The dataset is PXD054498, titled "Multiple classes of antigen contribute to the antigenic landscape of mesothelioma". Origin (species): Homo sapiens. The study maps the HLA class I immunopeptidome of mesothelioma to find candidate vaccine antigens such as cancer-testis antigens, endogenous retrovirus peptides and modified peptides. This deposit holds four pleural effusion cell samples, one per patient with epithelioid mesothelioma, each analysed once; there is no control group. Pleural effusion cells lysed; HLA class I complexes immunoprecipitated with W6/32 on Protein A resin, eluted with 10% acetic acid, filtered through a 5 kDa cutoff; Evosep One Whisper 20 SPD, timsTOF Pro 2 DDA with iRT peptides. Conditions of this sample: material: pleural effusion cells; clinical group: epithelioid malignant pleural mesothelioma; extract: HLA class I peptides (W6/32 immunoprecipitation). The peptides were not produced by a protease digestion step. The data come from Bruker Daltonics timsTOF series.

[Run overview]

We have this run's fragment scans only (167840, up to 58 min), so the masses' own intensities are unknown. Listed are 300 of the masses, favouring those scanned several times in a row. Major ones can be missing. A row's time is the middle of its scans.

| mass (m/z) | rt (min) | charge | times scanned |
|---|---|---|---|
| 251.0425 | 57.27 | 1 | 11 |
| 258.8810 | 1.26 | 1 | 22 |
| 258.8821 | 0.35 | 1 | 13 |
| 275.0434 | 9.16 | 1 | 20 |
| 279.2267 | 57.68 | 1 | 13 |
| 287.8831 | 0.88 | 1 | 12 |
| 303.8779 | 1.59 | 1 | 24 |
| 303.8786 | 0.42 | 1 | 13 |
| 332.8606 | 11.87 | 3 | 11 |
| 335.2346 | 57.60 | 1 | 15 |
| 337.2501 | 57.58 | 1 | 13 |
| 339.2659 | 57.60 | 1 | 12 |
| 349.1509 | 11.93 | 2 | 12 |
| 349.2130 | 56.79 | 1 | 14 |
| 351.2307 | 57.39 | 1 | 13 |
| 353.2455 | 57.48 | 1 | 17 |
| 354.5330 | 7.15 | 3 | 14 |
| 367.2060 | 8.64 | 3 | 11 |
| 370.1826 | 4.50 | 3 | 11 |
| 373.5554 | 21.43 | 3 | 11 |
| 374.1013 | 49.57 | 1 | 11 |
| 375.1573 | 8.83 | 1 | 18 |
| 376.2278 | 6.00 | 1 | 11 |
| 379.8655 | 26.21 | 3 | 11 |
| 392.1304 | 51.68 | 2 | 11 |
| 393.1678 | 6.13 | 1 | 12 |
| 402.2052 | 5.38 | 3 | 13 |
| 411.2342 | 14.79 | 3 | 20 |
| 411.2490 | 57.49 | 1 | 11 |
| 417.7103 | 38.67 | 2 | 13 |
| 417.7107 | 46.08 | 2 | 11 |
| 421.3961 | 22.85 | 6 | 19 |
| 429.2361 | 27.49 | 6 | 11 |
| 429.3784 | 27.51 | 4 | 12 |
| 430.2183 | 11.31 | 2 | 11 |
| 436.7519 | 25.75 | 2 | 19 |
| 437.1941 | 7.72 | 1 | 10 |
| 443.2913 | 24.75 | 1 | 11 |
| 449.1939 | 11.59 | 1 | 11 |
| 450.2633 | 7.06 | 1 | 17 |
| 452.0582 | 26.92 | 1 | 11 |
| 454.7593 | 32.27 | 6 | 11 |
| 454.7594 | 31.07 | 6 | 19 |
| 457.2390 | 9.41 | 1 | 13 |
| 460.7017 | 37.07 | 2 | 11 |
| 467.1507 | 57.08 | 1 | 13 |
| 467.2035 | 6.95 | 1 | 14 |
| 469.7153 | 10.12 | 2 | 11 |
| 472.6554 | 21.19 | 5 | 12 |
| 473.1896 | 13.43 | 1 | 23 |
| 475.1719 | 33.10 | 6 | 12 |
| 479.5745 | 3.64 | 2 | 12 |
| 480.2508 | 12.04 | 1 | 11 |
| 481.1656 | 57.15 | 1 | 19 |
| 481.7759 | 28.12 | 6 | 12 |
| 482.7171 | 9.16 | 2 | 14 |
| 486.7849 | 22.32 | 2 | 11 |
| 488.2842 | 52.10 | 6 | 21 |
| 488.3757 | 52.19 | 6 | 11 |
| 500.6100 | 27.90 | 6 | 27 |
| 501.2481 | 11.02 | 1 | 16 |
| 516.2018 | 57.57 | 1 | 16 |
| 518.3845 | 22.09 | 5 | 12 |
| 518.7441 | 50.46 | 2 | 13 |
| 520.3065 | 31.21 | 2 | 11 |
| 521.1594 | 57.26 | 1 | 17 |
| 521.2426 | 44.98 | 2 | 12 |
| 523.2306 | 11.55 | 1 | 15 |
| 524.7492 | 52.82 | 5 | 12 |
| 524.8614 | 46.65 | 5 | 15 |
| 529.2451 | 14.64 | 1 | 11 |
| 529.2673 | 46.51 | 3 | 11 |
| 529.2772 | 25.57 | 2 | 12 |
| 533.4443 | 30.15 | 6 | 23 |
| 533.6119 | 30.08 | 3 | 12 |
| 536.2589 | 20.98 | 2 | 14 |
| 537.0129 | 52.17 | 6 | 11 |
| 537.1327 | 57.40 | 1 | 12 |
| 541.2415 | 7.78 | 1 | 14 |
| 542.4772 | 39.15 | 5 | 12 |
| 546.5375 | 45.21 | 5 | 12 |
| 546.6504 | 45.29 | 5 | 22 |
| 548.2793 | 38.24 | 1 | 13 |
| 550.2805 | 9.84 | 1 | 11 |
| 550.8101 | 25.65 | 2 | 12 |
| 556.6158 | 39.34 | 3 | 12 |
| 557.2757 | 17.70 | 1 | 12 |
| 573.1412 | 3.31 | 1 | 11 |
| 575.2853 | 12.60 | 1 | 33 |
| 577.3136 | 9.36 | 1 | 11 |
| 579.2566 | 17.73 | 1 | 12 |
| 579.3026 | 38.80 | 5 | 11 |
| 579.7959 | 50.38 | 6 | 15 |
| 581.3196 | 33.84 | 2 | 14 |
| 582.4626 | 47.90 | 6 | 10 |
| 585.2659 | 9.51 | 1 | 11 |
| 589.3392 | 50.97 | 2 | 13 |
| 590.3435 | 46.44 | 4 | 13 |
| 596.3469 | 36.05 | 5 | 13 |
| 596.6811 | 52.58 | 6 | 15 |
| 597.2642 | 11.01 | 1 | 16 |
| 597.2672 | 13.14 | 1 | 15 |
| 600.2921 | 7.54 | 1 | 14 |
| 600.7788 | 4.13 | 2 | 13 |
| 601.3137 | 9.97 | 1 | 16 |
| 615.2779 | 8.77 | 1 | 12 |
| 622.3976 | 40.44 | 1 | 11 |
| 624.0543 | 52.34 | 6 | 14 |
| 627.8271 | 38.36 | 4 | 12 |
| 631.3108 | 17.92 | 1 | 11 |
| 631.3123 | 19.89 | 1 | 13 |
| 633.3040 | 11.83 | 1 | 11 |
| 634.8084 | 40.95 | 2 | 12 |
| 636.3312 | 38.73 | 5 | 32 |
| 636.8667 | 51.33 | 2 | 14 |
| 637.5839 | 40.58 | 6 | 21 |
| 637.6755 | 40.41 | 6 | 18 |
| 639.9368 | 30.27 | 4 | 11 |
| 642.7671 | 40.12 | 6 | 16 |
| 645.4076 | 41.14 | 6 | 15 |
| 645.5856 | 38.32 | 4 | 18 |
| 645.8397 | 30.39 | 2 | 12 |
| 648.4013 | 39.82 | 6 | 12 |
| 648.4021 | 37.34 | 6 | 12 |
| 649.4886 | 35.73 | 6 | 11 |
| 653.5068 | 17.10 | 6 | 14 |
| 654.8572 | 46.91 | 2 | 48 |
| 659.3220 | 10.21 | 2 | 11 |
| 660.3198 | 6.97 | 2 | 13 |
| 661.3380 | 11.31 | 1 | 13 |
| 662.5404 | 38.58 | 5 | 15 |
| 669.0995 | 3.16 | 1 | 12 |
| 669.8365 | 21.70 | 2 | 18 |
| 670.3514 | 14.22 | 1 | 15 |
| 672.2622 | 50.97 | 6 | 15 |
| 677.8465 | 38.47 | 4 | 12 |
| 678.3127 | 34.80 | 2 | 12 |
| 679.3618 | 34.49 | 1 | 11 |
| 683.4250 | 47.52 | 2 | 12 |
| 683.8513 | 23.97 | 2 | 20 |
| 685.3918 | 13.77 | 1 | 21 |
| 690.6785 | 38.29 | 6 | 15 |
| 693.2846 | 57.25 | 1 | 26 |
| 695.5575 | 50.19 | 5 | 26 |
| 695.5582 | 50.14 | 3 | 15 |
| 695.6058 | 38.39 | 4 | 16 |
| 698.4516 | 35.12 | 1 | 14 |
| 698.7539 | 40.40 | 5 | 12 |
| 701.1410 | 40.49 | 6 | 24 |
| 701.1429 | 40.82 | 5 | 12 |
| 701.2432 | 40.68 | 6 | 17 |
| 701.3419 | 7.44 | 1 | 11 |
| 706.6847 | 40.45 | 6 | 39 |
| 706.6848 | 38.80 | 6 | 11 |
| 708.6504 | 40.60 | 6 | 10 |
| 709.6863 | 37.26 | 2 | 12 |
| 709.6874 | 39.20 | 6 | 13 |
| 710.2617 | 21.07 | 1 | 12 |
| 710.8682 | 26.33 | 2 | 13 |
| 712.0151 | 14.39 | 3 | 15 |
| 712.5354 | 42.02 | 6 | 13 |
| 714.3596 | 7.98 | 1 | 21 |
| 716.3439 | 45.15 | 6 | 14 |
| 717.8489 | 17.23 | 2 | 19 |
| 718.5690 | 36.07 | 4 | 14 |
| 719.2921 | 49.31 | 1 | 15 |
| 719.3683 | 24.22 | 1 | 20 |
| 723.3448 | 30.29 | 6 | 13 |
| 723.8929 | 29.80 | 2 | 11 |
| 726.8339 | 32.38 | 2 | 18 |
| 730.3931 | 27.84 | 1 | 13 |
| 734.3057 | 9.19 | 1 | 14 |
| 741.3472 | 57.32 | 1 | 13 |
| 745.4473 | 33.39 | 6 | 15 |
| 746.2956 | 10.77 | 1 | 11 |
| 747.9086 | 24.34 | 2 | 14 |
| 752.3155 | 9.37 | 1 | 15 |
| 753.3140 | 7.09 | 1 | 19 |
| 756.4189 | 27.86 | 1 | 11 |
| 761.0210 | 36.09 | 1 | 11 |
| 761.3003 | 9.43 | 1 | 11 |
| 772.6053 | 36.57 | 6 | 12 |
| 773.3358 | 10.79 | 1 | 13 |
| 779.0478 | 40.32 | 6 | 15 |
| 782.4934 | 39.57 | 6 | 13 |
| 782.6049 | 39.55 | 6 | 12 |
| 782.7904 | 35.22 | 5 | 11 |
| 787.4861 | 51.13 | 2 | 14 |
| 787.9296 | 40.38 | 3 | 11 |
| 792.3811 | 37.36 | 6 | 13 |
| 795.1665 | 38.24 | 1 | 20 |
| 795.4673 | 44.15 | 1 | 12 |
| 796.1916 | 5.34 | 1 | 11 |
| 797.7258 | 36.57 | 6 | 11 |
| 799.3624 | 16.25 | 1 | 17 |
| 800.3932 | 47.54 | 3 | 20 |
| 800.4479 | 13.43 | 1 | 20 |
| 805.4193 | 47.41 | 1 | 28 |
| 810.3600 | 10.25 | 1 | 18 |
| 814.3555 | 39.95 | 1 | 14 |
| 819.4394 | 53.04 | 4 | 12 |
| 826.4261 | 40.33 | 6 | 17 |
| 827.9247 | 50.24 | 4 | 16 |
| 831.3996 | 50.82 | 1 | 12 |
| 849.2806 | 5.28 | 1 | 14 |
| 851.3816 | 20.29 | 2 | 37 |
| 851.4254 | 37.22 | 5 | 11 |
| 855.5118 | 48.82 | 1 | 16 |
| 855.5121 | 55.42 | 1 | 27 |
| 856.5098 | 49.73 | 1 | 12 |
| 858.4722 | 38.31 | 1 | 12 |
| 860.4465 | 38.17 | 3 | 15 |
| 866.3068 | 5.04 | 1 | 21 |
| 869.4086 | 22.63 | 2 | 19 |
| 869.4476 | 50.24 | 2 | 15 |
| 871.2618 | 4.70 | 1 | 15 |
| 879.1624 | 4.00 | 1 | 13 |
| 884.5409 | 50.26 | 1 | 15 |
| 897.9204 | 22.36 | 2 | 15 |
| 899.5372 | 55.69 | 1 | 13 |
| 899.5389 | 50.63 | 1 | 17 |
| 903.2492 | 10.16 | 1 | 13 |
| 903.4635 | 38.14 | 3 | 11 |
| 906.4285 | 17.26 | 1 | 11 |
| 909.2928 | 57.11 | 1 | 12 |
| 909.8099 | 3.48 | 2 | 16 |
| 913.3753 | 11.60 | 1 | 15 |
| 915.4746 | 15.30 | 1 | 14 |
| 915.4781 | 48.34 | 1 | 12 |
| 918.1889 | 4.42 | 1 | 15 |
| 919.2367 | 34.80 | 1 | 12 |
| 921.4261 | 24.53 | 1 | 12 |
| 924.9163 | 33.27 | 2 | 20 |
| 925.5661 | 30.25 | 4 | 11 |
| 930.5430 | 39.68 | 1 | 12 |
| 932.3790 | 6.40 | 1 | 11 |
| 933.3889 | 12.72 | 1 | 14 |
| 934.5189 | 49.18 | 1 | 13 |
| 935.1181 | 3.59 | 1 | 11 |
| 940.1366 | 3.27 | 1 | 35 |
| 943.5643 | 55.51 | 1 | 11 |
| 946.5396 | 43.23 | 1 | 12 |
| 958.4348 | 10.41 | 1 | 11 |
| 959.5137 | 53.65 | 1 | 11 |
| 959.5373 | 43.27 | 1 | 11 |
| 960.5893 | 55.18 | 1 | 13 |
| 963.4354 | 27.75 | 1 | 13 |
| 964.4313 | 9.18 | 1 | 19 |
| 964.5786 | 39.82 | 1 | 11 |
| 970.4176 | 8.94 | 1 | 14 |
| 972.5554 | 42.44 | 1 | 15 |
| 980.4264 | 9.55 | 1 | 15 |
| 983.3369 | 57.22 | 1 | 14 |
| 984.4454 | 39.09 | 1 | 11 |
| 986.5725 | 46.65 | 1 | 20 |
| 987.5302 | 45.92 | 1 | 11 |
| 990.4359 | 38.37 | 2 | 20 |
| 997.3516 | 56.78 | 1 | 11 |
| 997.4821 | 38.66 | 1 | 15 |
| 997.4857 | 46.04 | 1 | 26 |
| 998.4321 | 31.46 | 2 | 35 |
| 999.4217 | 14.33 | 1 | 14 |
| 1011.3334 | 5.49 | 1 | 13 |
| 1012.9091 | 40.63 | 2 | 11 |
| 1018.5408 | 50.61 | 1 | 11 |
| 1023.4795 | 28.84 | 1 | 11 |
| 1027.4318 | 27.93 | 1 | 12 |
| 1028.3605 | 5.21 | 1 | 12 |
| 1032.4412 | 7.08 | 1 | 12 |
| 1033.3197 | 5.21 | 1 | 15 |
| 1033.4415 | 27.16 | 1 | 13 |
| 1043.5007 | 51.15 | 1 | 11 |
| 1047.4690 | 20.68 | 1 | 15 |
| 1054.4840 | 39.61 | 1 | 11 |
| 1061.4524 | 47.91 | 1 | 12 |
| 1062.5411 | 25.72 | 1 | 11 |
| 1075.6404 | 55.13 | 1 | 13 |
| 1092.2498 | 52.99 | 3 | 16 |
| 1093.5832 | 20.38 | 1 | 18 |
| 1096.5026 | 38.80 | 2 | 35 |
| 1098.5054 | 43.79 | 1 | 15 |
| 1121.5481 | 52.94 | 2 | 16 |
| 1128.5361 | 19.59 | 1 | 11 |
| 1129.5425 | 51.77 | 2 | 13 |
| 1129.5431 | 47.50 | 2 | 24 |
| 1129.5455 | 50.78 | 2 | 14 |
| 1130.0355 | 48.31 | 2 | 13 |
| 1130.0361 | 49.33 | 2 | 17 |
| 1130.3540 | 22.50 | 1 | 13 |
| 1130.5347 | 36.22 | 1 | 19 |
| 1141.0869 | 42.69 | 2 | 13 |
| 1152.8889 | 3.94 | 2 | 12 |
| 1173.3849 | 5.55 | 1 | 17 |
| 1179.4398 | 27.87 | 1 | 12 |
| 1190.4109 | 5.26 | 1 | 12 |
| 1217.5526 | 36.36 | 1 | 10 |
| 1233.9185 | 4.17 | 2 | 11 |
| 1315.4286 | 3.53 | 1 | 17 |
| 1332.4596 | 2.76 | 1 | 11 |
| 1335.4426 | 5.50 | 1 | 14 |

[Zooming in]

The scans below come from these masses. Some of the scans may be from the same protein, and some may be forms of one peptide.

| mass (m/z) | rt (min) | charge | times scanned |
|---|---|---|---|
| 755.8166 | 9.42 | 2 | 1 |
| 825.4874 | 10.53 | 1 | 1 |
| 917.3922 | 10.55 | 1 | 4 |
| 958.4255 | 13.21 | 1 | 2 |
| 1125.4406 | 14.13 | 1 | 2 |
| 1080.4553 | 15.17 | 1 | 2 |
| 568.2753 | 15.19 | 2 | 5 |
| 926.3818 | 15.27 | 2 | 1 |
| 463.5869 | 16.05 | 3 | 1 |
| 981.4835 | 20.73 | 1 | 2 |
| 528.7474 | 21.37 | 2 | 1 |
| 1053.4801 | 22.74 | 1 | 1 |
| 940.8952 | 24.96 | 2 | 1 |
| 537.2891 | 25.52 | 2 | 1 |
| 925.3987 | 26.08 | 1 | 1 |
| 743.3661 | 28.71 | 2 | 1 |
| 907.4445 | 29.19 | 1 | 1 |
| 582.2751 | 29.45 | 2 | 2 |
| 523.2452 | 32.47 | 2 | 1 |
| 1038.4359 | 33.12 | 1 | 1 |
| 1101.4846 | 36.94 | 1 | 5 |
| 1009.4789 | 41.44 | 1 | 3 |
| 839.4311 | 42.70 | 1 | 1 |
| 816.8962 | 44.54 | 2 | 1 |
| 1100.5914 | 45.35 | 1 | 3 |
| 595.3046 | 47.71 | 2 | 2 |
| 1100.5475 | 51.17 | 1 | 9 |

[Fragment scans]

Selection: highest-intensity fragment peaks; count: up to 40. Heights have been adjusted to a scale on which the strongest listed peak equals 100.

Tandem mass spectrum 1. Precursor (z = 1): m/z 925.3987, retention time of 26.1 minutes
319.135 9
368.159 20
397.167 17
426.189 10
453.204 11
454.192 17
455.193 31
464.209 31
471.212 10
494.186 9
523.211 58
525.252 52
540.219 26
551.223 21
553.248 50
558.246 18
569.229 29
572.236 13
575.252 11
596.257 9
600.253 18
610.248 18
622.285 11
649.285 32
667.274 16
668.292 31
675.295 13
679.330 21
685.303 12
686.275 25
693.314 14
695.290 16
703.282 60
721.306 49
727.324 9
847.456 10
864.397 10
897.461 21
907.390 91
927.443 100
Peak annotations: y2+ +YW = 368.159; y3+ +S = 455.193; y5+ +GG = 569.229; y6+ +V = 668.292; b5+ = 471.212; b6+ +S = 558.246; b7+ +Y = 721.306; y4-H2O+ = 494.186; y5-H2O+ = 551.223; b4-NH3+ = 397.167; b5-H2O+ = 453.204; b5-NH3+ = 454.192; b6-H2O+ = 540.219; b7-H2O+ = 703.282; a7+ = 693.314; precursor-H2O+ = 907.390
Top candidate: QEVGGSYW [0.99]
Protein: HEAT repeat-containing protein 1 (HEATR1, Q9H583)

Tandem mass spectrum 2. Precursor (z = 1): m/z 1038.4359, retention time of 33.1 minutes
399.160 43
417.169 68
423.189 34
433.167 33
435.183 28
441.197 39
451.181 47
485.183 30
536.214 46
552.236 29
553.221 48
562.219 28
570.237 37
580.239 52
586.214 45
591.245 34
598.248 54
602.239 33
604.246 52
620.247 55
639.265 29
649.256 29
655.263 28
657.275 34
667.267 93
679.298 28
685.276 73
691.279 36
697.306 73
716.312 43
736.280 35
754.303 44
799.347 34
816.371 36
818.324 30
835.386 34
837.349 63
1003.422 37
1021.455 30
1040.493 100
Peak annotations: y4+ = 441.197; y5+ +Y = 604.246; y6+ +S = 691.279; b4+ = 435.183; b5+ +Y = 598.248; b6+ +S = 685.276; y4-H2O+ = 423.189; b4-H2O+ = 417.169; b5-H2O+ = 580.239; b6-H2O+ = 667.267; b7-H2O+ = 754.303; a6+ = 657.275
Top candidate: EAFSYSSTF [0.99]
Protein: Zinc finger protein 555 (ZNF555, Q8NEP9)

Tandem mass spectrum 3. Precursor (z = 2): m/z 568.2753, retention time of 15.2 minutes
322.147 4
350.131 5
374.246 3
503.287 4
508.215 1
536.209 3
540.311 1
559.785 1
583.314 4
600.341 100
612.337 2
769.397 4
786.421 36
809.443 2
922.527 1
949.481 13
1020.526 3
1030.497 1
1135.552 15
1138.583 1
Peak annotations: y3+ +AKR = 374.246; y4+ +E = 503.287; y5+ +P = 600.341; y6+ +W = 786.421; y7+ +Y = 949.481; y8+ +A = 1020.526; b3+ +DAY = 350.131; b4+ +W = 536.209; y5-NH3+ = 583.314; y6-NH3+ = 769.397; a4+ = 508.215; precursor+ = 1135.552
Top candidate: DAYWPEAKR [0.99]
Protein: Scaffold attachment factor B1 (SAFB, Q15424)

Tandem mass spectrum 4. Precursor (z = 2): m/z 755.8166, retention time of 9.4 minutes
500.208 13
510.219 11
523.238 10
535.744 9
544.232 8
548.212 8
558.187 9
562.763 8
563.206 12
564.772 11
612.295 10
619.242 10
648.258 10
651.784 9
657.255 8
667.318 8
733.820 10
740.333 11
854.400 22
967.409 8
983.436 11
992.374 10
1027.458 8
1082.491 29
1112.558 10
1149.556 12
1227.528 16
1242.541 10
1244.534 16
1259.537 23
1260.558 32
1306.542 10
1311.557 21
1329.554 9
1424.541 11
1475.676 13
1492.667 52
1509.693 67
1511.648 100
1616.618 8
Peak annotations: y5+ = 612.295; y6+ +Q = 740.333; y7+ +N = 854.400; y8+ +E = 983.436; y11+ +GGY = 1260.558; b6+ = 657.255; b9+ +NQK = 1027.458; b11+ +QS = 1242.541; b12+ +S = 1329.554; y9-H2O++ = 564.772; b12-H2O+ = 1311.557
Top candidate: SYGGYENQKQSSY [0.99]
Protein: TATA-binding protein-associated factor 2N (TAF15, Q92804)

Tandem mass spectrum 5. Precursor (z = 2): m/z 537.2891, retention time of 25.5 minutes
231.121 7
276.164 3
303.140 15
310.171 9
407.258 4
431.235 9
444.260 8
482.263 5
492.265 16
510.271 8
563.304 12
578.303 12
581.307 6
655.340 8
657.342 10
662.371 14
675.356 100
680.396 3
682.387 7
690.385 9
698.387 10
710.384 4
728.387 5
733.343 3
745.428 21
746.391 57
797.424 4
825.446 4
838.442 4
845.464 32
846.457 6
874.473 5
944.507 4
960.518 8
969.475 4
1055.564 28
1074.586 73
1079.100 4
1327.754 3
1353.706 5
Peak annotations: y2+ +HF = 303.140; y3+ +K = 431.235; y4+ +F = 578.303; y5+ +P = 675.356; y6+ +A = 746.391; y7+ +V = 845.464; b3-H2O+ = 310.171; FK internal = 276.164; APFK internal = 444.260; PFKH internal = 510.271; y7+ isotope = 846.457
Top candidate: EVVAPFKHF [0.99]
Protein: Ankyrin repeat domain-containing protein 13C (ANKRD13C, Q8N6S4)

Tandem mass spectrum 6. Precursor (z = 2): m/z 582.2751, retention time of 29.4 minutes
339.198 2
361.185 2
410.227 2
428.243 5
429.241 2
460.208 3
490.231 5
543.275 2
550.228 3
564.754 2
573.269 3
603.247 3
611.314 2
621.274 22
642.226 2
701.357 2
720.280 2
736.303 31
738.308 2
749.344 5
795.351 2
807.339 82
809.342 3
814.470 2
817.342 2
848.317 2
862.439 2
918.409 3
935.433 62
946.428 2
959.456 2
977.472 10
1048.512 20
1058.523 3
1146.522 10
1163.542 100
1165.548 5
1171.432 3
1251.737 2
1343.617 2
Peak annotations: y3+ +ERW = 490.231; y4+ +M = 621.274; y5+ +D = 736.303; y6+ +A = 807.339; y7+ +K = 935.433; y8+ +L = 1048.512; b4+ = 428.243; b5+ +D = 543.275; b8+ +MER = 959.456; y7-NH3+ = 918.409; b3-H2O+ = 339.198; b4-H2O+ = 410.227; precursor-H2O++ = 573.269; precursor+ = 1163.542; b4+ isotope = 429.241
Top candidate: DLKADMERW [0.99]
Protein: Sorting nexin-30 (SNX30, Q5VWJ9)

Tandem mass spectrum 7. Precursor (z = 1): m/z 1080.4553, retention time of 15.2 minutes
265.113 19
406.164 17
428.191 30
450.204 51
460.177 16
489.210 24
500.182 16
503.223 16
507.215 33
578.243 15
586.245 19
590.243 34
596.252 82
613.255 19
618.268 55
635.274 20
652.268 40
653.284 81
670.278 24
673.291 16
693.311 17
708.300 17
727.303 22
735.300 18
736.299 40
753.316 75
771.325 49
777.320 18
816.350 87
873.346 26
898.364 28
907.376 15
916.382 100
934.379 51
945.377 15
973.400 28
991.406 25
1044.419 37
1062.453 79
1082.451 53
Peak annotations: y6+ = 596.252; y7+ +G = 653.284; y8+ +Y = 816.350; b2+ +YT = 265.113; b5+ +YGQ = 613.255; b6+ +G = 670.278; b7+ +T = 771.325; b8+ +Y = 934.379; b9+ +G = 991.406; y5-H2O+ = 450.204; y6-H2O+ = 578.243; y7-H2O+ = 635.274; b6-H2O+ = 652.268; b7-H2O+ = 753.316; b8-H2O+ = 916.382; b9-H2O+ = 973.400; precursor-H2O+ = 1062.453; YGQG internal = 406.164
Top candidate: YTYGQGTYGA [0.99]
Protein: Probable ATP-dependent RNA helicase DDX17 (DDX17, Q92841)

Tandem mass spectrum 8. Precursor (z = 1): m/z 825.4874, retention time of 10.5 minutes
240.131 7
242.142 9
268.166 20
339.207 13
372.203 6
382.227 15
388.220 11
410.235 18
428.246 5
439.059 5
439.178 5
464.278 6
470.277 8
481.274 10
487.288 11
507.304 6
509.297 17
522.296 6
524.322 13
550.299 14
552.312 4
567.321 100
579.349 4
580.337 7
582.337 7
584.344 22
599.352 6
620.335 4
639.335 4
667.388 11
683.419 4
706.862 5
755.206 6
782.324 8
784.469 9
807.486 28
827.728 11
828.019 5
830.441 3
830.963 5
Peak annotations: y4+ = 388.220; y5+ +V = 487.288; y6+ +P = 584.344; y7+ +V = 683.419; b3+ +AAV = 242.142; b4+ +P = 339.207; b6+ +VA = 509.297; b7+ +A = 580.337; y5-NH3+ = 470.277; y6-NH3+ = 567.321; precursor-H2O+ = 807.486; PVAAA internal = 410.235
Top candidate: AAVPVAAAR [0.99]
Protein: Cell cycle regulator of non-homologous end joining (CYREN, Q9BWK5)

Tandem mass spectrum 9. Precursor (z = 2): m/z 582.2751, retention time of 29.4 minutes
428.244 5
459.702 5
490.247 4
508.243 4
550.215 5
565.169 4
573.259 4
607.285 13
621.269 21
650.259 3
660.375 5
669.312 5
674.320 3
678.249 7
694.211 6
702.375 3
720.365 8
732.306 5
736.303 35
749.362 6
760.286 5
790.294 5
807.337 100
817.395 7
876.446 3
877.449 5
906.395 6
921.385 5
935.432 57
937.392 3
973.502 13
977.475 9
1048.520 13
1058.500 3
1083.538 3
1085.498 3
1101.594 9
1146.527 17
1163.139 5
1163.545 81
Same precursor as scan 6 and at about the same time. Shared peaks include scan 6's b4+, y4+, y5+, y6+, y7+ and y8+.
Peak annotations: y3+ +ERW = 490.247; y4+ +M = 621.269; y5+ +D = 736.303; y6+ +A = 807.337; y7+ +K = 935.432; y8+ +L = 1048.520; b4+ = 428.244; b6+ +DM = 674.320; y6-NH3+ = 790.294; y7-NH3++ = 459.702; precursor-H2O++ = 573.259; precursor+ = 1163.545
Top candidate: DLKADMERW [0.99]
Protein: Sorting nexin-30 (SNX30, Q5VWJ9)

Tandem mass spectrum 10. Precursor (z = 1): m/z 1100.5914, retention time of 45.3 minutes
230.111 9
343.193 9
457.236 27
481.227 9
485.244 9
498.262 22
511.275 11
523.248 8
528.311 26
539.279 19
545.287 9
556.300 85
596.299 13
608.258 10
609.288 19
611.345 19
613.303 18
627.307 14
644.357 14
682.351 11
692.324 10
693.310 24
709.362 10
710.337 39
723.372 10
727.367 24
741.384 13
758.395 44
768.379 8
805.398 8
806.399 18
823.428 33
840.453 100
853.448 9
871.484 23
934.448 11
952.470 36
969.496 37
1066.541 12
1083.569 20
Peak annotations: y5+ = 545.287; y6+ +V = 644.357; y7+ +N = 758.395; y8+ +I = 871.484; b2+ +TQ = 230.111; b3+ +I = 343.193; b4+ +N = 457.236; b5+ +V = 556.300; b7+ +GN = 727.367; b8+ +L = 840.453; b9+ +E = 969.496; y7-NH3+ = 741.384; b5-NH3+ = 539.279; b6-NH3+ = 596.299; b7-H2O+ = 709.362; b7-NH3+ = 710.337; b8-NH3+ = 823.428; b9-NH3+ = 952.470; a5+ = 528.311; precursor-NH3+ = 1083.569
Top candidate: TQINVGNLEL [0.99]
Protein: Probable ATP-dependent RNA helicase DDX17 (DDX17, Q92841)

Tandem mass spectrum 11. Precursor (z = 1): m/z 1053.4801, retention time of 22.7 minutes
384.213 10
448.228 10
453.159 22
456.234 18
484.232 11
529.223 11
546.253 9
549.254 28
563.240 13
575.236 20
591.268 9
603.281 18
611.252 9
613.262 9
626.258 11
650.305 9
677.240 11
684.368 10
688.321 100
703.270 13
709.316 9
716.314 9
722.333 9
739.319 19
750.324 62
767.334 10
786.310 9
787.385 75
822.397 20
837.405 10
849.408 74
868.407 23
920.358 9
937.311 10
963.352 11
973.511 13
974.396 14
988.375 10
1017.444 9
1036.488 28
Peak annotations: y5+ = 591.268; y6+ +P = 688.321; y7+ +V = 787.385; b7+ = 750.324; b8+ +V = 849.408; b5-H2O+ = 546.253; b6-H2O+ = 603.281; a7+ = 722.333; PTGEV internal = 484.232
Top candidate: HEVPTGEVW [0.90]
Protein: Intersectin-2 (ITSN2, Q9NZM3)

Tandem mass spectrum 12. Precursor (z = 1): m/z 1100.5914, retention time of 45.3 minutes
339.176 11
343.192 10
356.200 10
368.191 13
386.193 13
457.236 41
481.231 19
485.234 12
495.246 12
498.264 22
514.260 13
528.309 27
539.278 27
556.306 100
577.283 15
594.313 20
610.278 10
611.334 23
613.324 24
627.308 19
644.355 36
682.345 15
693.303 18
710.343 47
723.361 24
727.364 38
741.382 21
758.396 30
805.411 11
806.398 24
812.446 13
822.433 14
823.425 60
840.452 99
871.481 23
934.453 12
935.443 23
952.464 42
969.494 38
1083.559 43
Same precursor as scan 10 and at about the same time. Recurring here: that scan's b4+, b5+, b7+, b8+, b9+, y6+, y7+ and y8+.
Peak annotations: y6+ = 644.355; y7+ +N = 758.396; y8+ +I = 871.481; b3+ +TQI = 343.192; b4+ +N = 457.236; b5+ +V = 556.306; b6+ +G = 613.324; b7+ +N = 727.364; b8+ +L = 840.452; b9+ +E = 969.494; b5-NH3+ = 539.278; b7-NH3+ = 710.343; b8-H2O+ = 822.433; b8-NH3+ = 823.425; b9-NH3+ = 952.464; a5+ = 528.309; a8+ = 812.446; precursor-NH3+ = 1083.559
Top candidate: TQINVGNLEL [0.99]
Protein: Probable ATP-dependent RNA helicase DDX17 (DDX17, Q92841)

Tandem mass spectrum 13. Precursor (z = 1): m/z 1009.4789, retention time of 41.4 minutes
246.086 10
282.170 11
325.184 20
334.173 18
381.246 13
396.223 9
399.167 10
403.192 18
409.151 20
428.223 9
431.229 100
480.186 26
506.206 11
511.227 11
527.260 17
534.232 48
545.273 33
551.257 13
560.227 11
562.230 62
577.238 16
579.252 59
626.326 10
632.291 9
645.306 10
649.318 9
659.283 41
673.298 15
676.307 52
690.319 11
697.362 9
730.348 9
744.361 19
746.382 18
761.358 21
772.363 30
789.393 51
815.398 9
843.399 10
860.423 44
Peak annotations: y4+ = 431.229; y5+ +N = 545.273; b3+ +VAY = 334.173; b5+ +MN = 579.252; b6+ +P = 676.307; b7+ +I = 789.393; b8+ +A = 860.423; b5-NH3+ = 562.230; b6-NH3+ = 659.283; b7-NH3+ = 772.363; b8-NH3+ = 843.399; a5+ = 551.257; MN internal = 246.086; NPI internal = 325.184; NPIA internal = 396.223; YMN internal = 409.151; AYMN internal = 480.186; YMNP internal = 506.206
Top candidate: VAYMNPIAM [0.99]
Protein: Protein FAM133A (FAM133A, Q8N9E0) (or a close relative)

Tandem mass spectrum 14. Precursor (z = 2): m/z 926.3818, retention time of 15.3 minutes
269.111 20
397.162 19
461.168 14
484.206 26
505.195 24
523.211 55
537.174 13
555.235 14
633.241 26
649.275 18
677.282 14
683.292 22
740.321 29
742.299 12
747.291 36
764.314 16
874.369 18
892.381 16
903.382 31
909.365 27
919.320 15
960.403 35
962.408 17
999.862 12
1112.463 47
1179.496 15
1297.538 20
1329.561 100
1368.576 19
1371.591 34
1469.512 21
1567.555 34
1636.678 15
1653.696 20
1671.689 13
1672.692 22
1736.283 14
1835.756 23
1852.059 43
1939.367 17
Peak annotations: y2+ +SY = 269.111; y3+ +Q = 397.162; y4+ +S = 484.206; y5+ +A = 555.235; y6+ +Q = 683.292; y7+ +G = 740.321; y8+ +Y = 903.382; y9+ +G = 960.403; y13+ = 1329.561; b5+ = 523.211; b7+ +PG = 677.282; b8+ +S = 764.314; b9+ +Q = 892.381; b11+ +GY = 1112.463; b13+ +GQ = 1297.538; b14+ +A = 1368.576; b5-H2O+ = 505.195; b8-NH3+ = 747.291; b9-H2O+ = 874.369; b17-NH3+ = 1653.696
Top candidate: STYGNPGSQGYGQASQSY [0.99]
Protein: TATA-binding protein-associated factor 2N (TAF15, Q92804)

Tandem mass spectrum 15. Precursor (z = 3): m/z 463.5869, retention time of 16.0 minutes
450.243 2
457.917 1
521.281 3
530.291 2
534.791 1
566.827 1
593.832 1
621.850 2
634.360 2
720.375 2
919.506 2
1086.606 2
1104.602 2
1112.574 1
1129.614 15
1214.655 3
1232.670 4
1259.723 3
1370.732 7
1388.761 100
Peak annotations: y3+ +FQR = 450.243; y4+ +A = 521.281; y5+ +L = 634.360; y7+ +ER = 919.506; y10+ +IAR = 1259.723; b9+ = 1086.606; b10+ +Q = 1214.655; y9-NH3+ = 1129.614; y10-NH3++ = 621.850; precursor-NH3+++ = 457.917; precursor+ = 1388.761
Top candidate: EIARERLAFQR [0.90]
Protein: Scaffold attachment factor B1 (SAFB, Q15424)

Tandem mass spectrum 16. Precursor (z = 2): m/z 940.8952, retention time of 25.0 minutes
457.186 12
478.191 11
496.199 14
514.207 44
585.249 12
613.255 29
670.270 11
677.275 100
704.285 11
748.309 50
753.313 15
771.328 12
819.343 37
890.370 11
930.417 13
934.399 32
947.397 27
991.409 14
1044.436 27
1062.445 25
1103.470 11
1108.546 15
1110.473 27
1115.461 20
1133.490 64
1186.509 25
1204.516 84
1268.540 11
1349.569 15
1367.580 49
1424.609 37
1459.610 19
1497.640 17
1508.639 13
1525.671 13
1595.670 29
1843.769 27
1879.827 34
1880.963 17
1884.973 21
Compared with scan 7, the neutral mass is about 800.33 Da heavier. Shared peaks include scan 7's b5+, b6+, b7+, b8+ and b9+.
Peak annotations: y4+ = 457.186; y5+ +G = 514.207; y6+ +Y = 677.275; y7+ +A = 748.309; y8+ +A = 819.343; y9+ +A = 890.370; y10+ +G = 947.397; y11+ +Y = 1110.473; y13+ +GT = 1268.540; b5+ = 613.255; b6+ +G = 670.270; b7+ +T = 771.328; b8+ +Y = 934.399; b9+ +G = 991.409; b10+ +A = 1062.445; b11+ +A = 1133.490; b12+ +A = 1204.516; b13+ +Y = 1367.580; b14+ +G = 1424.609; b15+ +T = 1525.671; y5-H2O+ = 496.199; b7-H2O+ = 753.313; b10-H2O+ = 1044.436; b11-H2O+ = 1115.461; b12-H2O+ = 1186.509; b13-H2O+ = 1349.569; b15-NH3+ = 1508.639; b16-NH3+ = 1595.670; a15+ = 1497.640
Top candidate: YTYGQGTYGAAAYGTSSY [0.99]
Protein: Probable ATP-dependent RNA helicase DDX17 (DDX17, Q92841)

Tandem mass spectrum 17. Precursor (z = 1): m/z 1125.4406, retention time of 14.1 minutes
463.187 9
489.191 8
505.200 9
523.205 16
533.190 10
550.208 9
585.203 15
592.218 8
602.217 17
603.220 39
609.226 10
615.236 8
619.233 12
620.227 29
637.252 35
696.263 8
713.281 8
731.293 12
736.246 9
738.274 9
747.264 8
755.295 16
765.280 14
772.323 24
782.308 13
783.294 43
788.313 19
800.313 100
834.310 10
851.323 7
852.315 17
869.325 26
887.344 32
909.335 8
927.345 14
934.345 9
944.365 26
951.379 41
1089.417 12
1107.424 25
Peak annotations: y4+ = 489.191; y6+ +QN = 731.293; y7+ +G = 788.313; y8+ +Y = 951.379; b5+ = 523.205; b6+ +N = 637.252; b7+ +Y = 800.313; b8+ +S = 887.344; b9+ +G = 944.365; y6-H2O+ = 713.281; y8-NH3+ = 934.345; b5-H2O+ = 505.200; b6-NH3+ = 620.227; b7-H2O+ = 782.308; b7-NH3+ = 783.294; b9-NH3+ = 927.345; a7+ = 772.323; precursor-H2O+ = 1107.424; YGQN internal = 463.187
Top candidate: SSYGQNYSGY [0.99]
Protein: TATA-binding protein-associated factor 2N (TAF15, Q92804)

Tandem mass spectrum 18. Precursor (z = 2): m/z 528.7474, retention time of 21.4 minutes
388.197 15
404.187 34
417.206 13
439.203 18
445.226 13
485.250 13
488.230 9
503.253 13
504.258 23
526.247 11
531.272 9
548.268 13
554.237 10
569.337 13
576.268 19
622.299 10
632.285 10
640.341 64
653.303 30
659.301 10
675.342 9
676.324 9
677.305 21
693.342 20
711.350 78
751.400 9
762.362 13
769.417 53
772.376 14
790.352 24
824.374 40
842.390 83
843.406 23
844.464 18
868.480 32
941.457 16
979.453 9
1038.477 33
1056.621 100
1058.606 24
Peak annotations: y3+ +HTF = 404.187; y4+ +V = 503.253; y6+ +AH = 711.350; y7+ +M = 842.390; y8+ +V = 941.457; b5+ = 554.237; b6+ +V = 653.303; b7+ +H = 790.352; y4-H2O+ = 485.250; y5-H2O+ = 622.299; y6-H2O+ = 693.342; y7-H2O+ = 824.374; a5+ = 526.247; a7+ = 762.362; VMAH internal = 439.203; AHVH internal = 445.226; y7+ isotope = 843.406
Top candidate: DVMAHVHTF [0.99]
Protein: Adenylosuccinate lyase (ADSL, P30566)

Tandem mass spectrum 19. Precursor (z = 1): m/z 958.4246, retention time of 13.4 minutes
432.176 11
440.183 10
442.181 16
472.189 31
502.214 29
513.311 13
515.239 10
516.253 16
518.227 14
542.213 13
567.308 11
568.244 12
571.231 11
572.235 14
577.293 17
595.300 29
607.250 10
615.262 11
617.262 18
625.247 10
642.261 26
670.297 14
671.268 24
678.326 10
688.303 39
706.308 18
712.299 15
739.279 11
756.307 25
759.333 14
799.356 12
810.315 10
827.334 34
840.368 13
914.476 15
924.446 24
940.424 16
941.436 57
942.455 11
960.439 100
Peak annotations: y6+ = 615.262; b8+ = 706.308; b7-H2O+ = 617.262; b8-H2O+ = 688.303; b9-H2O+ = 759.333; a8+ = 678.326; precursor-H2O+ = 940.424; precursor-NH3+ = 941.436; precursor-NH3+ isotope = 942.455
Top candidate: GQGTYGAAAY [0.60]
Protein: Probable ATP-dependent RNA helicase DDX17 (DDX17, Q92841), if the peptide is right

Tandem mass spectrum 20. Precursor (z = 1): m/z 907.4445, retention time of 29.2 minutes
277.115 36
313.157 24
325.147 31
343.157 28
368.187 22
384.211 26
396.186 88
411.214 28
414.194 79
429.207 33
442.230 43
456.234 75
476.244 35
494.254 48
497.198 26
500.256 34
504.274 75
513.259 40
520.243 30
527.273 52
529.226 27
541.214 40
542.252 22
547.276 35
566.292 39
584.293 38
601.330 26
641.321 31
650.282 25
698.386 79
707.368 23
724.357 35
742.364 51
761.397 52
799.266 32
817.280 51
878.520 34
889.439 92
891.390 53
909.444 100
Peak annotations: y5+ = 494.254; y8+ +AAA = 707.368; b4+ = 343.157; b5+ +A = 414.194; b6+ +L = 527.273; b7+ +G = 584.293; b8+ +G = 641.321; b9+ +T = 742.364; y5-H2O+ = 476.244; y6-H2O+ = 547.276; b5-H2O+ = 396.186; b7-H2O+ = 566.292; b9-H2O+ = 724.357; precursor-H2O+ = 889.439
Top candidate: EAAAALGGTF [0.99]
Protein: Ankyrin repeat domain-containing protein 13C (ANKRD13C, Q8N6S4)

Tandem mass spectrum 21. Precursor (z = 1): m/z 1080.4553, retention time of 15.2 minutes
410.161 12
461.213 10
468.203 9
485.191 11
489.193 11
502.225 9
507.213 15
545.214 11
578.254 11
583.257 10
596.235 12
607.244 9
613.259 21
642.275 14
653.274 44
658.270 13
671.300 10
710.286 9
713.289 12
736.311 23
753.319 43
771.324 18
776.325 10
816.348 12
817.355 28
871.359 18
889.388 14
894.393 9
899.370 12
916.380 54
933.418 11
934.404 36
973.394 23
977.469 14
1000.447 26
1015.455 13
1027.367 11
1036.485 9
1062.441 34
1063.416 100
Same precursor as scan 7 and at about the same time. The peaks in common include that scan's b5+, b7+, y7+ and y8+.
Peak annotations: y5+ = 468.203; y7+ +GQ = 653.274; y8+ +Y = 816.348; b4+ = 485.191; b5+ +Q = 613.259; b7+ +GT = 771.324; b8+ +Y = 934.404; y6-H2O+ = 578.254; y9-H2O+ = 899.370; b5-NH3+ = 596.235; b7-H2O+ = 753.319; b8-H2O+ = 916.380; b9-H2O+ = 973.394; precursor-H2O+ = 1062.441; precursor-NH3+ = 1063.416
Top candidate: YTYGQGTYGA [0.99]
Protein: Probable ATP-dependent RNA helicase DDX17 (DDX17, Q92841)

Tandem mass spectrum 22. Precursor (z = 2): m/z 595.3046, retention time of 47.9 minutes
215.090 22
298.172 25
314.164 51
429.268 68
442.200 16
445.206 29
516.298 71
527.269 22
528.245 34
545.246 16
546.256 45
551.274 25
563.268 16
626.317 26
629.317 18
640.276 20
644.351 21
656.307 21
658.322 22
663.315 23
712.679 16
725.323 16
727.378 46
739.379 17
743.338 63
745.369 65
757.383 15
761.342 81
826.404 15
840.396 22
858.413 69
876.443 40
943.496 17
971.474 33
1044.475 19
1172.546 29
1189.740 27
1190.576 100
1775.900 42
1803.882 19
Peak annotations: y4+ = 429.268; y5+ +S = 516.298; y6+ +Q = 644.351; y8+ +MT = 876.443; b3+ +DVV = 314.164; b4+ +M = 445.206; b5+ +T = 546.256; b7+ +QS = 761.342; b9+ +PL = 971.474; y7-H2O+ = 727.378; b5-H2O+ = 528.245; b6-H2O+ = 656.307; b7-H2O+ = 743.338; b8-H2O+ = 840.396; SPL internal = 298.172
Top candidate: DVVMTQSPLSL [0.99]
Protein: Immunoglobulin kappa variable 2D-30 (IGKV2D-30, A0A075B6S6) (or a close relative)

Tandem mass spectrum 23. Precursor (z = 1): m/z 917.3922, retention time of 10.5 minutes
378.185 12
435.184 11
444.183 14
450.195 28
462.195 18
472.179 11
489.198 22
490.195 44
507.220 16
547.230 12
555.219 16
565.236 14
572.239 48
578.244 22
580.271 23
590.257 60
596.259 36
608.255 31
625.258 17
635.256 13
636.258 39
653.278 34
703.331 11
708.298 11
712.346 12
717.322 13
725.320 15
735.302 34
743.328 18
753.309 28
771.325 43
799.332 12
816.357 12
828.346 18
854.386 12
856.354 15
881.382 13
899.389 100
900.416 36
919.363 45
Compared with scan 7, this peptide measures about 163.06 Da lighter. Shared peaks include that scan's y6+, y7+ and y8+. Shifted by that mass: scan 7's b5+ to 450.195 (b4+ here), b6+ to 507.220 (b5+ here), b7+ to 608.255 (b6+ here), b8+ to 771.325 (b7+ here), b9+ to 828.346 (b8+ here).
Peak annotations: y6+ = 596.259; y7+ +G = 653.278; y8+ +Y = 816.357; b4+ = 450.195; b5+ +G = 507.220; b6+ +T = 608.255; b7+ +Y = 771.325; b8+ +G = 828.346; y6-H2O+ = 578.244; y7-H2O+ = 635.256; y7-NH3+ = 636.258; y8-NH3+ = 799.332; b5-H2O+ = 489.198; b5-NH3+ = 490.195; b6-H2O+ = 590.257; b7-H2O+ = 753.309; a6+ = 580.271; a7+ = 743.328; precursor-H2O+ = 899.389
Top candidate: TYGQGTYGA [0.99]
Protein: Probable ATP-dependent RNA helicase DDX17 (DDX17, Q92841)

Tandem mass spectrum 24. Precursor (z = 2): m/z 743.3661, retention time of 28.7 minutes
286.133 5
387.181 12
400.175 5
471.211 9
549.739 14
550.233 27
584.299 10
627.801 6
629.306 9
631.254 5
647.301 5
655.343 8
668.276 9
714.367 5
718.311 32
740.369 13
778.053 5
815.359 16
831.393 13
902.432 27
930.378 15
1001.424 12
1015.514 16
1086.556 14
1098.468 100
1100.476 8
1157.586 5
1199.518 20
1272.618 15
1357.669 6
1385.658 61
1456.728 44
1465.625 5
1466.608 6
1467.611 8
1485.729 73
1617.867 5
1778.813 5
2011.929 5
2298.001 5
Peak annotations: y7+ = 718.311; y8+ +L = 831.393; y9+ +A = 902.432; y10+ +L = 1015.514; y11+ +A = 1086.556; y12+ +A = 1157.586; y13+ +D = 1272.618; b4+ = 400.175; b5+ +A = 471.211; b6+ +L = 584.299; b7+ +A = 655.343; y13-H2O++ = 627.801; precursor+ = 1485.729; VDA internal = 286.133
Top candidate: NVDAALALPAHSYSG [0.99]
Protein: Vitronectin (VTN, P04004)

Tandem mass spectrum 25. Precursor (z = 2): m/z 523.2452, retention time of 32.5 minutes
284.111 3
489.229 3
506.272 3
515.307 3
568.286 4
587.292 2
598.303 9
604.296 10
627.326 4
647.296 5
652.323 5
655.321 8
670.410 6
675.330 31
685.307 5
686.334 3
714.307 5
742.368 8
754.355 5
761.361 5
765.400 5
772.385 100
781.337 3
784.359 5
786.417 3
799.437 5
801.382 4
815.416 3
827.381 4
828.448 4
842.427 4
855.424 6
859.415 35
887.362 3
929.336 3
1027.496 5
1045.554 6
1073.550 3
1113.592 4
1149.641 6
Peak annotations: y4+ = 604.296; y5+ +A = 675.330; y6+ +P = 772.385; y7+ +S = 859.415; b7+ = 784.359
Top candidate: DASPARWGW [0.99]
Protein: Ninjurin-1 (NINJ1, Q92982)

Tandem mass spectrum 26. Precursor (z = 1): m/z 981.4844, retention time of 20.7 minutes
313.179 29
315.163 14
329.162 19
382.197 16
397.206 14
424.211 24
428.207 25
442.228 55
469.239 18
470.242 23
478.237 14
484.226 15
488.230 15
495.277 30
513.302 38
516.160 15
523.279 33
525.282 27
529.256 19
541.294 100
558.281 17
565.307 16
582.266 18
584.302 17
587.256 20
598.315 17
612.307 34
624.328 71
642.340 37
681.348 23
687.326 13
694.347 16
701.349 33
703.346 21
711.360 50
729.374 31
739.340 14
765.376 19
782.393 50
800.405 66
Peak annotations: y7+ = 739.340; b4+ = 442.228; b5+ +V = 541.294; b6+ +T = 642.340; b7+ +S = 729.374; b8+ +A = 800.405; b4-H2O+ = 424.211; b5-H2O+ = 523.279; b6-H2O+ = 624.328; b7-H2O+ = 711.360; b8-H2O+ = 782.393; a5+ = 513.302; IAQ internal = 313.179
Top candidate: EIAQVTSAY [0.98]
Protein: Intersectin-2 (ITSN2, Q9NZM3)

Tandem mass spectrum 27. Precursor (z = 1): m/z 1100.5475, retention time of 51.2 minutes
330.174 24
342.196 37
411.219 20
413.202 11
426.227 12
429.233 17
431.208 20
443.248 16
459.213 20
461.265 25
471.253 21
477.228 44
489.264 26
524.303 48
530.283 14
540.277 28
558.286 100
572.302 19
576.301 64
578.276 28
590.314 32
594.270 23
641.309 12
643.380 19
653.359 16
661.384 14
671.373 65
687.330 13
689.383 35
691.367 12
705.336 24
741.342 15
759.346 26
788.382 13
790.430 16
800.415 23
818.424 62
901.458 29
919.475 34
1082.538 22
Peak annotations: y6+ = 759.346; b3+ +EVI = 342.196; b4+ +F = 489.264; b5+ +S = 576.301; b6+ +L = 689.383; b7+ +E = 818.424; b8+ +T = 919.475; y5-H2O+ = 594.270; y6-H2O+ = 741.342; b4-H2O+ = 471.253; b5-H2O+ = 558.286; b6-H2O+ = 671.373; b7-H2O+ = 800.415; b8-H2O+ = 901.458; a6+ = 661.384; a7+ = 790.430; precursor-H2O+ = 1082.538; SLET internal = 431.208; FSLE internal = 477.228
Top candidate: EVIFSLETY [0.99]
Protein: Asparagine synthetase [glutamine-hydrolyzing] (ASNS, P08243)

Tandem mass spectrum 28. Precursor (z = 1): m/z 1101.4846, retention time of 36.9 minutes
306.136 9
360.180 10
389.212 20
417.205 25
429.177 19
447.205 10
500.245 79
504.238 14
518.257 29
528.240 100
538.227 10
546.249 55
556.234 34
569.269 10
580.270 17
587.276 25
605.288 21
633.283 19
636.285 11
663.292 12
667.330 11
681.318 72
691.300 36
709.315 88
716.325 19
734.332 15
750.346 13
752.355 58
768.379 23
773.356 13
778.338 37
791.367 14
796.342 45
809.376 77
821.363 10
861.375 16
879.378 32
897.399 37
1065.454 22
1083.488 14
Peak annotations: y2+ +TW = 306.136; y4+ +YS = 556.234; y6+ +PV = 752.355; y7+ +G = 809.376; b5+ = 546.249; b6+ +Y = 709.315; b7+ +S = 796.342; b8+ +T = 897.399; y4-H2O+ = 538.227; y6-H2O+ = 734.332; y7-H2O+ = 791.367; b4-H2O+ = 429.177; b5-H2O+ = 528.240; b6-H2O+ = 691.300; b7-H2O+ = 778.338; b8-H2O+ = 879.378; a5+ = 518.257; a6+ = 681.318; precursor-H2O+ = 1083.488; YGPV internal = 417.205
Top candidate: EYGPVYSTW [0.99]
Protein: Sorting nexin-30 (SNX30, Q5VWJ9)

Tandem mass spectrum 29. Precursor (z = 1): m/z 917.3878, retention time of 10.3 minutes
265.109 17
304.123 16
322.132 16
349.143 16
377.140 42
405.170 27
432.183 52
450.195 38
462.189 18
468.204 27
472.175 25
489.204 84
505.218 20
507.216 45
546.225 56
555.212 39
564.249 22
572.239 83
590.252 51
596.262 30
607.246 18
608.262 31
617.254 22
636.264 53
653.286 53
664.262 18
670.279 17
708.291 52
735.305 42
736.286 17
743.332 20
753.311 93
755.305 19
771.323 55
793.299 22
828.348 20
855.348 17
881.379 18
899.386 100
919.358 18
The same precursor as scan 23 and at about the same time. Shared peaks include scan 23's b4+, b5+, b6+, b7+, b8+, y6+ and y7+.
Peak annotations: y5+ = 468.204; y6+ +Q = 596.262; y7+ +G = 653.286; b4+ = 450.195; b5+ +G = 507.216; b6+ +T = 608.262; b7+ +Y = 771.323; b8+ +G = 828.348; y7-NH3+ = 636.264; b4-H2O+ = 432.183; b5-H2O+ = 489.204; b6-H2O+ = 590.252; b7-H2O+ = 753.311; a7+ = 743.332; precursor-H2O+ = 899.386; GTY-H2O internal = 304.123; GTY internal = 322.132; YGQ internal = 349.143
Top candidate: TYGQGTYGA [0.99]
Protein: Probable ATP-dependent RNA helicase DDX17 (DDX17, Q92841)

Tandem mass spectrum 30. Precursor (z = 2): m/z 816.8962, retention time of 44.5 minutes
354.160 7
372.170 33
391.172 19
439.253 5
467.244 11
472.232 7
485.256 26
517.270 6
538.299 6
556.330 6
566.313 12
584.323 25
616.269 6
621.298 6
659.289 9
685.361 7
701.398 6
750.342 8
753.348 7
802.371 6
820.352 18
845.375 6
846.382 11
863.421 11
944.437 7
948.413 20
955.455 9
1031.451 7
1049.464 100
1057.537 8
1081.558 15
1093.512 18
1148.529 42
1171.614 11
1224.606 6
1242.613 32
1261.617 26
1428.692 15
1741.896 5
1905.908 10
Peak annotations: y2+ +WW = 391.172; y6+ = 820.352; y7+ +Q = 948.413; y8+ +T = 1049.464; y9+ +V = 1148.529; y10+ +L = 1261.617; b3+ +EEI = 372.170; b4+ +L = 485.256; b5+ +V = 584.323; b6+ +T = 685.361; b11+ = 1242.613; b12+ +W = 1428.692; y8-H2O+ = 1031.451; b3-H2O+ = 354.160; b4-H2O+ = 467.244; b5-H2O+ = 566.313; b11-H2O+ = 1224.606; a5+ = 556.330
Top candidate: EEILVTQKDGEWW [0.99]
Protein: Intersectin-2 (ITSN2, Q9NZM3)

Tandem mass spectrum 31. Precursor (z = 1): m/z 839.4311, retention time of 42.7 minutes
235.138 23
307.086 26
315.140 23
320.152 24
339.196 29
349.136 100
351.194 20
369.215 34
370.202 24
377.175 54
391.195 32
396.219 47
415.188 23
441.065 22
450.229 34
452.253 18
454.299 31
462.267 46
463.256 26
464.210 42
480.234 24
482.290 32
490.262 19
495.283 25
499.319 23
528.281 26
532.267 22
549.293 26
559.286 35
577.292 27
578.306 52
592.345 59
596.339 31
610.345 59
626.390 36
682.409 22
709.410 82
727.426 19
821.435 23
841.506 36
Peak annotations: y4+ = 463.256; b3+ +YVG = 320.152; b4+ +G = 377.175; b5+ +I = 490.262; b6+ +S = 577.292; b6-H2O+ = 559.286; a2+ = 235.138; a5+ = 462.267; a6+ = 549.293; precursor-H2O+ = 821.435
Top candidate: YVGGISML [0.90]
Protein: Heparin cofactor 2 (SERPIND1, P05546)

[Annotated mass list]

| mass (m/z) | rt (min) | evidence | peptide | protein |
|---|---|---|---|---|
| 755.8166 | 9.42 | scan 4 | SYGGYENQKQSSY | TAF15 |
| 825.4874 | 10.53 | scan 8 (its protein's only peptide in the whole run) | AAVPVAAAR | CYREN (rests on one peptide) |
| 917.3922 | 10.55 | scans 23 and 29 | TYGQGTYGA | DDX17 |
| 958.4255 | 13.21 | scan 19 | GQGTYGAAAY (uncertain) | DDX17, if the peptide is right |
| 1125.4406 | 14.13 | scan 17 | SSYGQNYSGY | TAF15 |
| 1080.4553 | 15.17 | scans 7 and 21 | YTYGQGTYGA | DDX17 |
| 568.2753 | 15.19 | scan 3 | DAYWPEAKR | SAFB |
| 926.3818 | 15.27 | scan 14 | STYGNPGSQGYGQASQSY | TAF15 |
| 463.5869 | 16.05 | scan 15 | EIARERLAFQR | SAFB |
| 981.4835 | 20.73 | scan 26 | EIAQVTSAY | ITSN2 |
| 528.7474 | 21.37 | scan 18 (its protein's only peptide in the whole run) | DVMAHVHTF | ADSL (rests on one peptide) |
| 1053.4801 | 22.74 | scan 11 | HEVPTGEVW | ITSN2 |
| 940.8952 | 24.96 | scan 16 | YTYGQGTYGAAAYGTSSY | DDX17 |
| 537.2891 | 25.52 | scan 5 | EVVAPFKHF | ANKRD13C |
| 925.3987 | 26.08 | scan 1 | QEVGGSYW | HEATR1 |
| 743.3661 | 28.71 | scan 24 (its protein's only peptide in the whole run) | NVDAALALPAHSYSG | VTN (rests on one peptide) |
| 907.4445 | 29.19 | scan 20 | EAAAALGGTF | ANKRD13C |
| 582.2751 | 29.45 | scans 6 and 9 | DLKADMERW | SNX30 |
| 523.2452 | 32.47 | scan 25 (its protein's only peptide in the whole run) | DASPARWGW | NINJ1 (rests on one peptide) |
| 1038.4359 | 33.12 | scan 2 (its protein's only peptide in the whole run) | EAFSYSSTF | ZNF555 (rests on one peptide) |
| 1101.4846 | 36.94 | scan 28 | EYGPVYSTW | SNX30 |
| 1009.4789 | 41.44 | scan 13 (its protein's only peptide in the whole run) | VAYMNPIAM | FAM133A (or a close relative) (rests on one peptide) |
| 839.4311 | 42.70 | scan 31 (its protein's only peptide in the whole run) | YVGGISML | SERPIND1 (rests on one peptide) |
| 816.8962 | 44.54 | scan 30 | EEILVTQKDGEWW | ITSN2 |
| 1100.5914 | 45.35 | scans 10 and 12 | TQINVGNLEL | DDX17 |
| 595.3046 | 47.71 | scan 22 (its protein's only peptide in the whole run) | DVVMTQSPLSL | IGKV2D-30 (or a close relative) (rests on one peptide) |
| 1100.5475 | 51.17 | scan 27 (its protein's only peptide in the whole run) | EVIFSLETY | ASNS (rests on one peptide) |

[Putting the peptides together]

- Scans 3 and 15: 2 peptides of Scaffold attachment factor B1 (SAFB, Q15424). These scans cover residues 646-656 and 721-729 of its 915 residues.
- Scans 4, 14 and 17: 3 peptides of TATA-binding protein-associated factor 2N (TAF15, Q92804). These scans cover residues 18-35, 44-53 and 66-78 of its 592 residues.
- Scans 5 and 20: 2 peptides of Ankyrin repeat domain-containing protein 13C (ANKRD13C, Q8N6S4). These scans cover residues 29-38 and 471-479 of its 541 residues.
- Scans 6, 9 and 28: 2 peptides of Sorting nexin-30 (SNX30, Q5VWJ9). These scans cover residues 279-287 and 385-393 of its 437 residues.
- Scans 7, 10, 12, 16, 21, 23 and 29: 4 peptides of Probable ATP-dependent RNA helicase DDX17 (DDX17, Q92841). These scans cover residues 375-384 and 633-650 of its 729 residues. Scan 19 may belong here too.
- Scans 11, 26 and 30: 3 peptides of Intersectin-2 (ITSN2, Q9NZM3). These scans cover residues 1006-1018, 1056-1064 and 1675-1683 of its 1697 residues.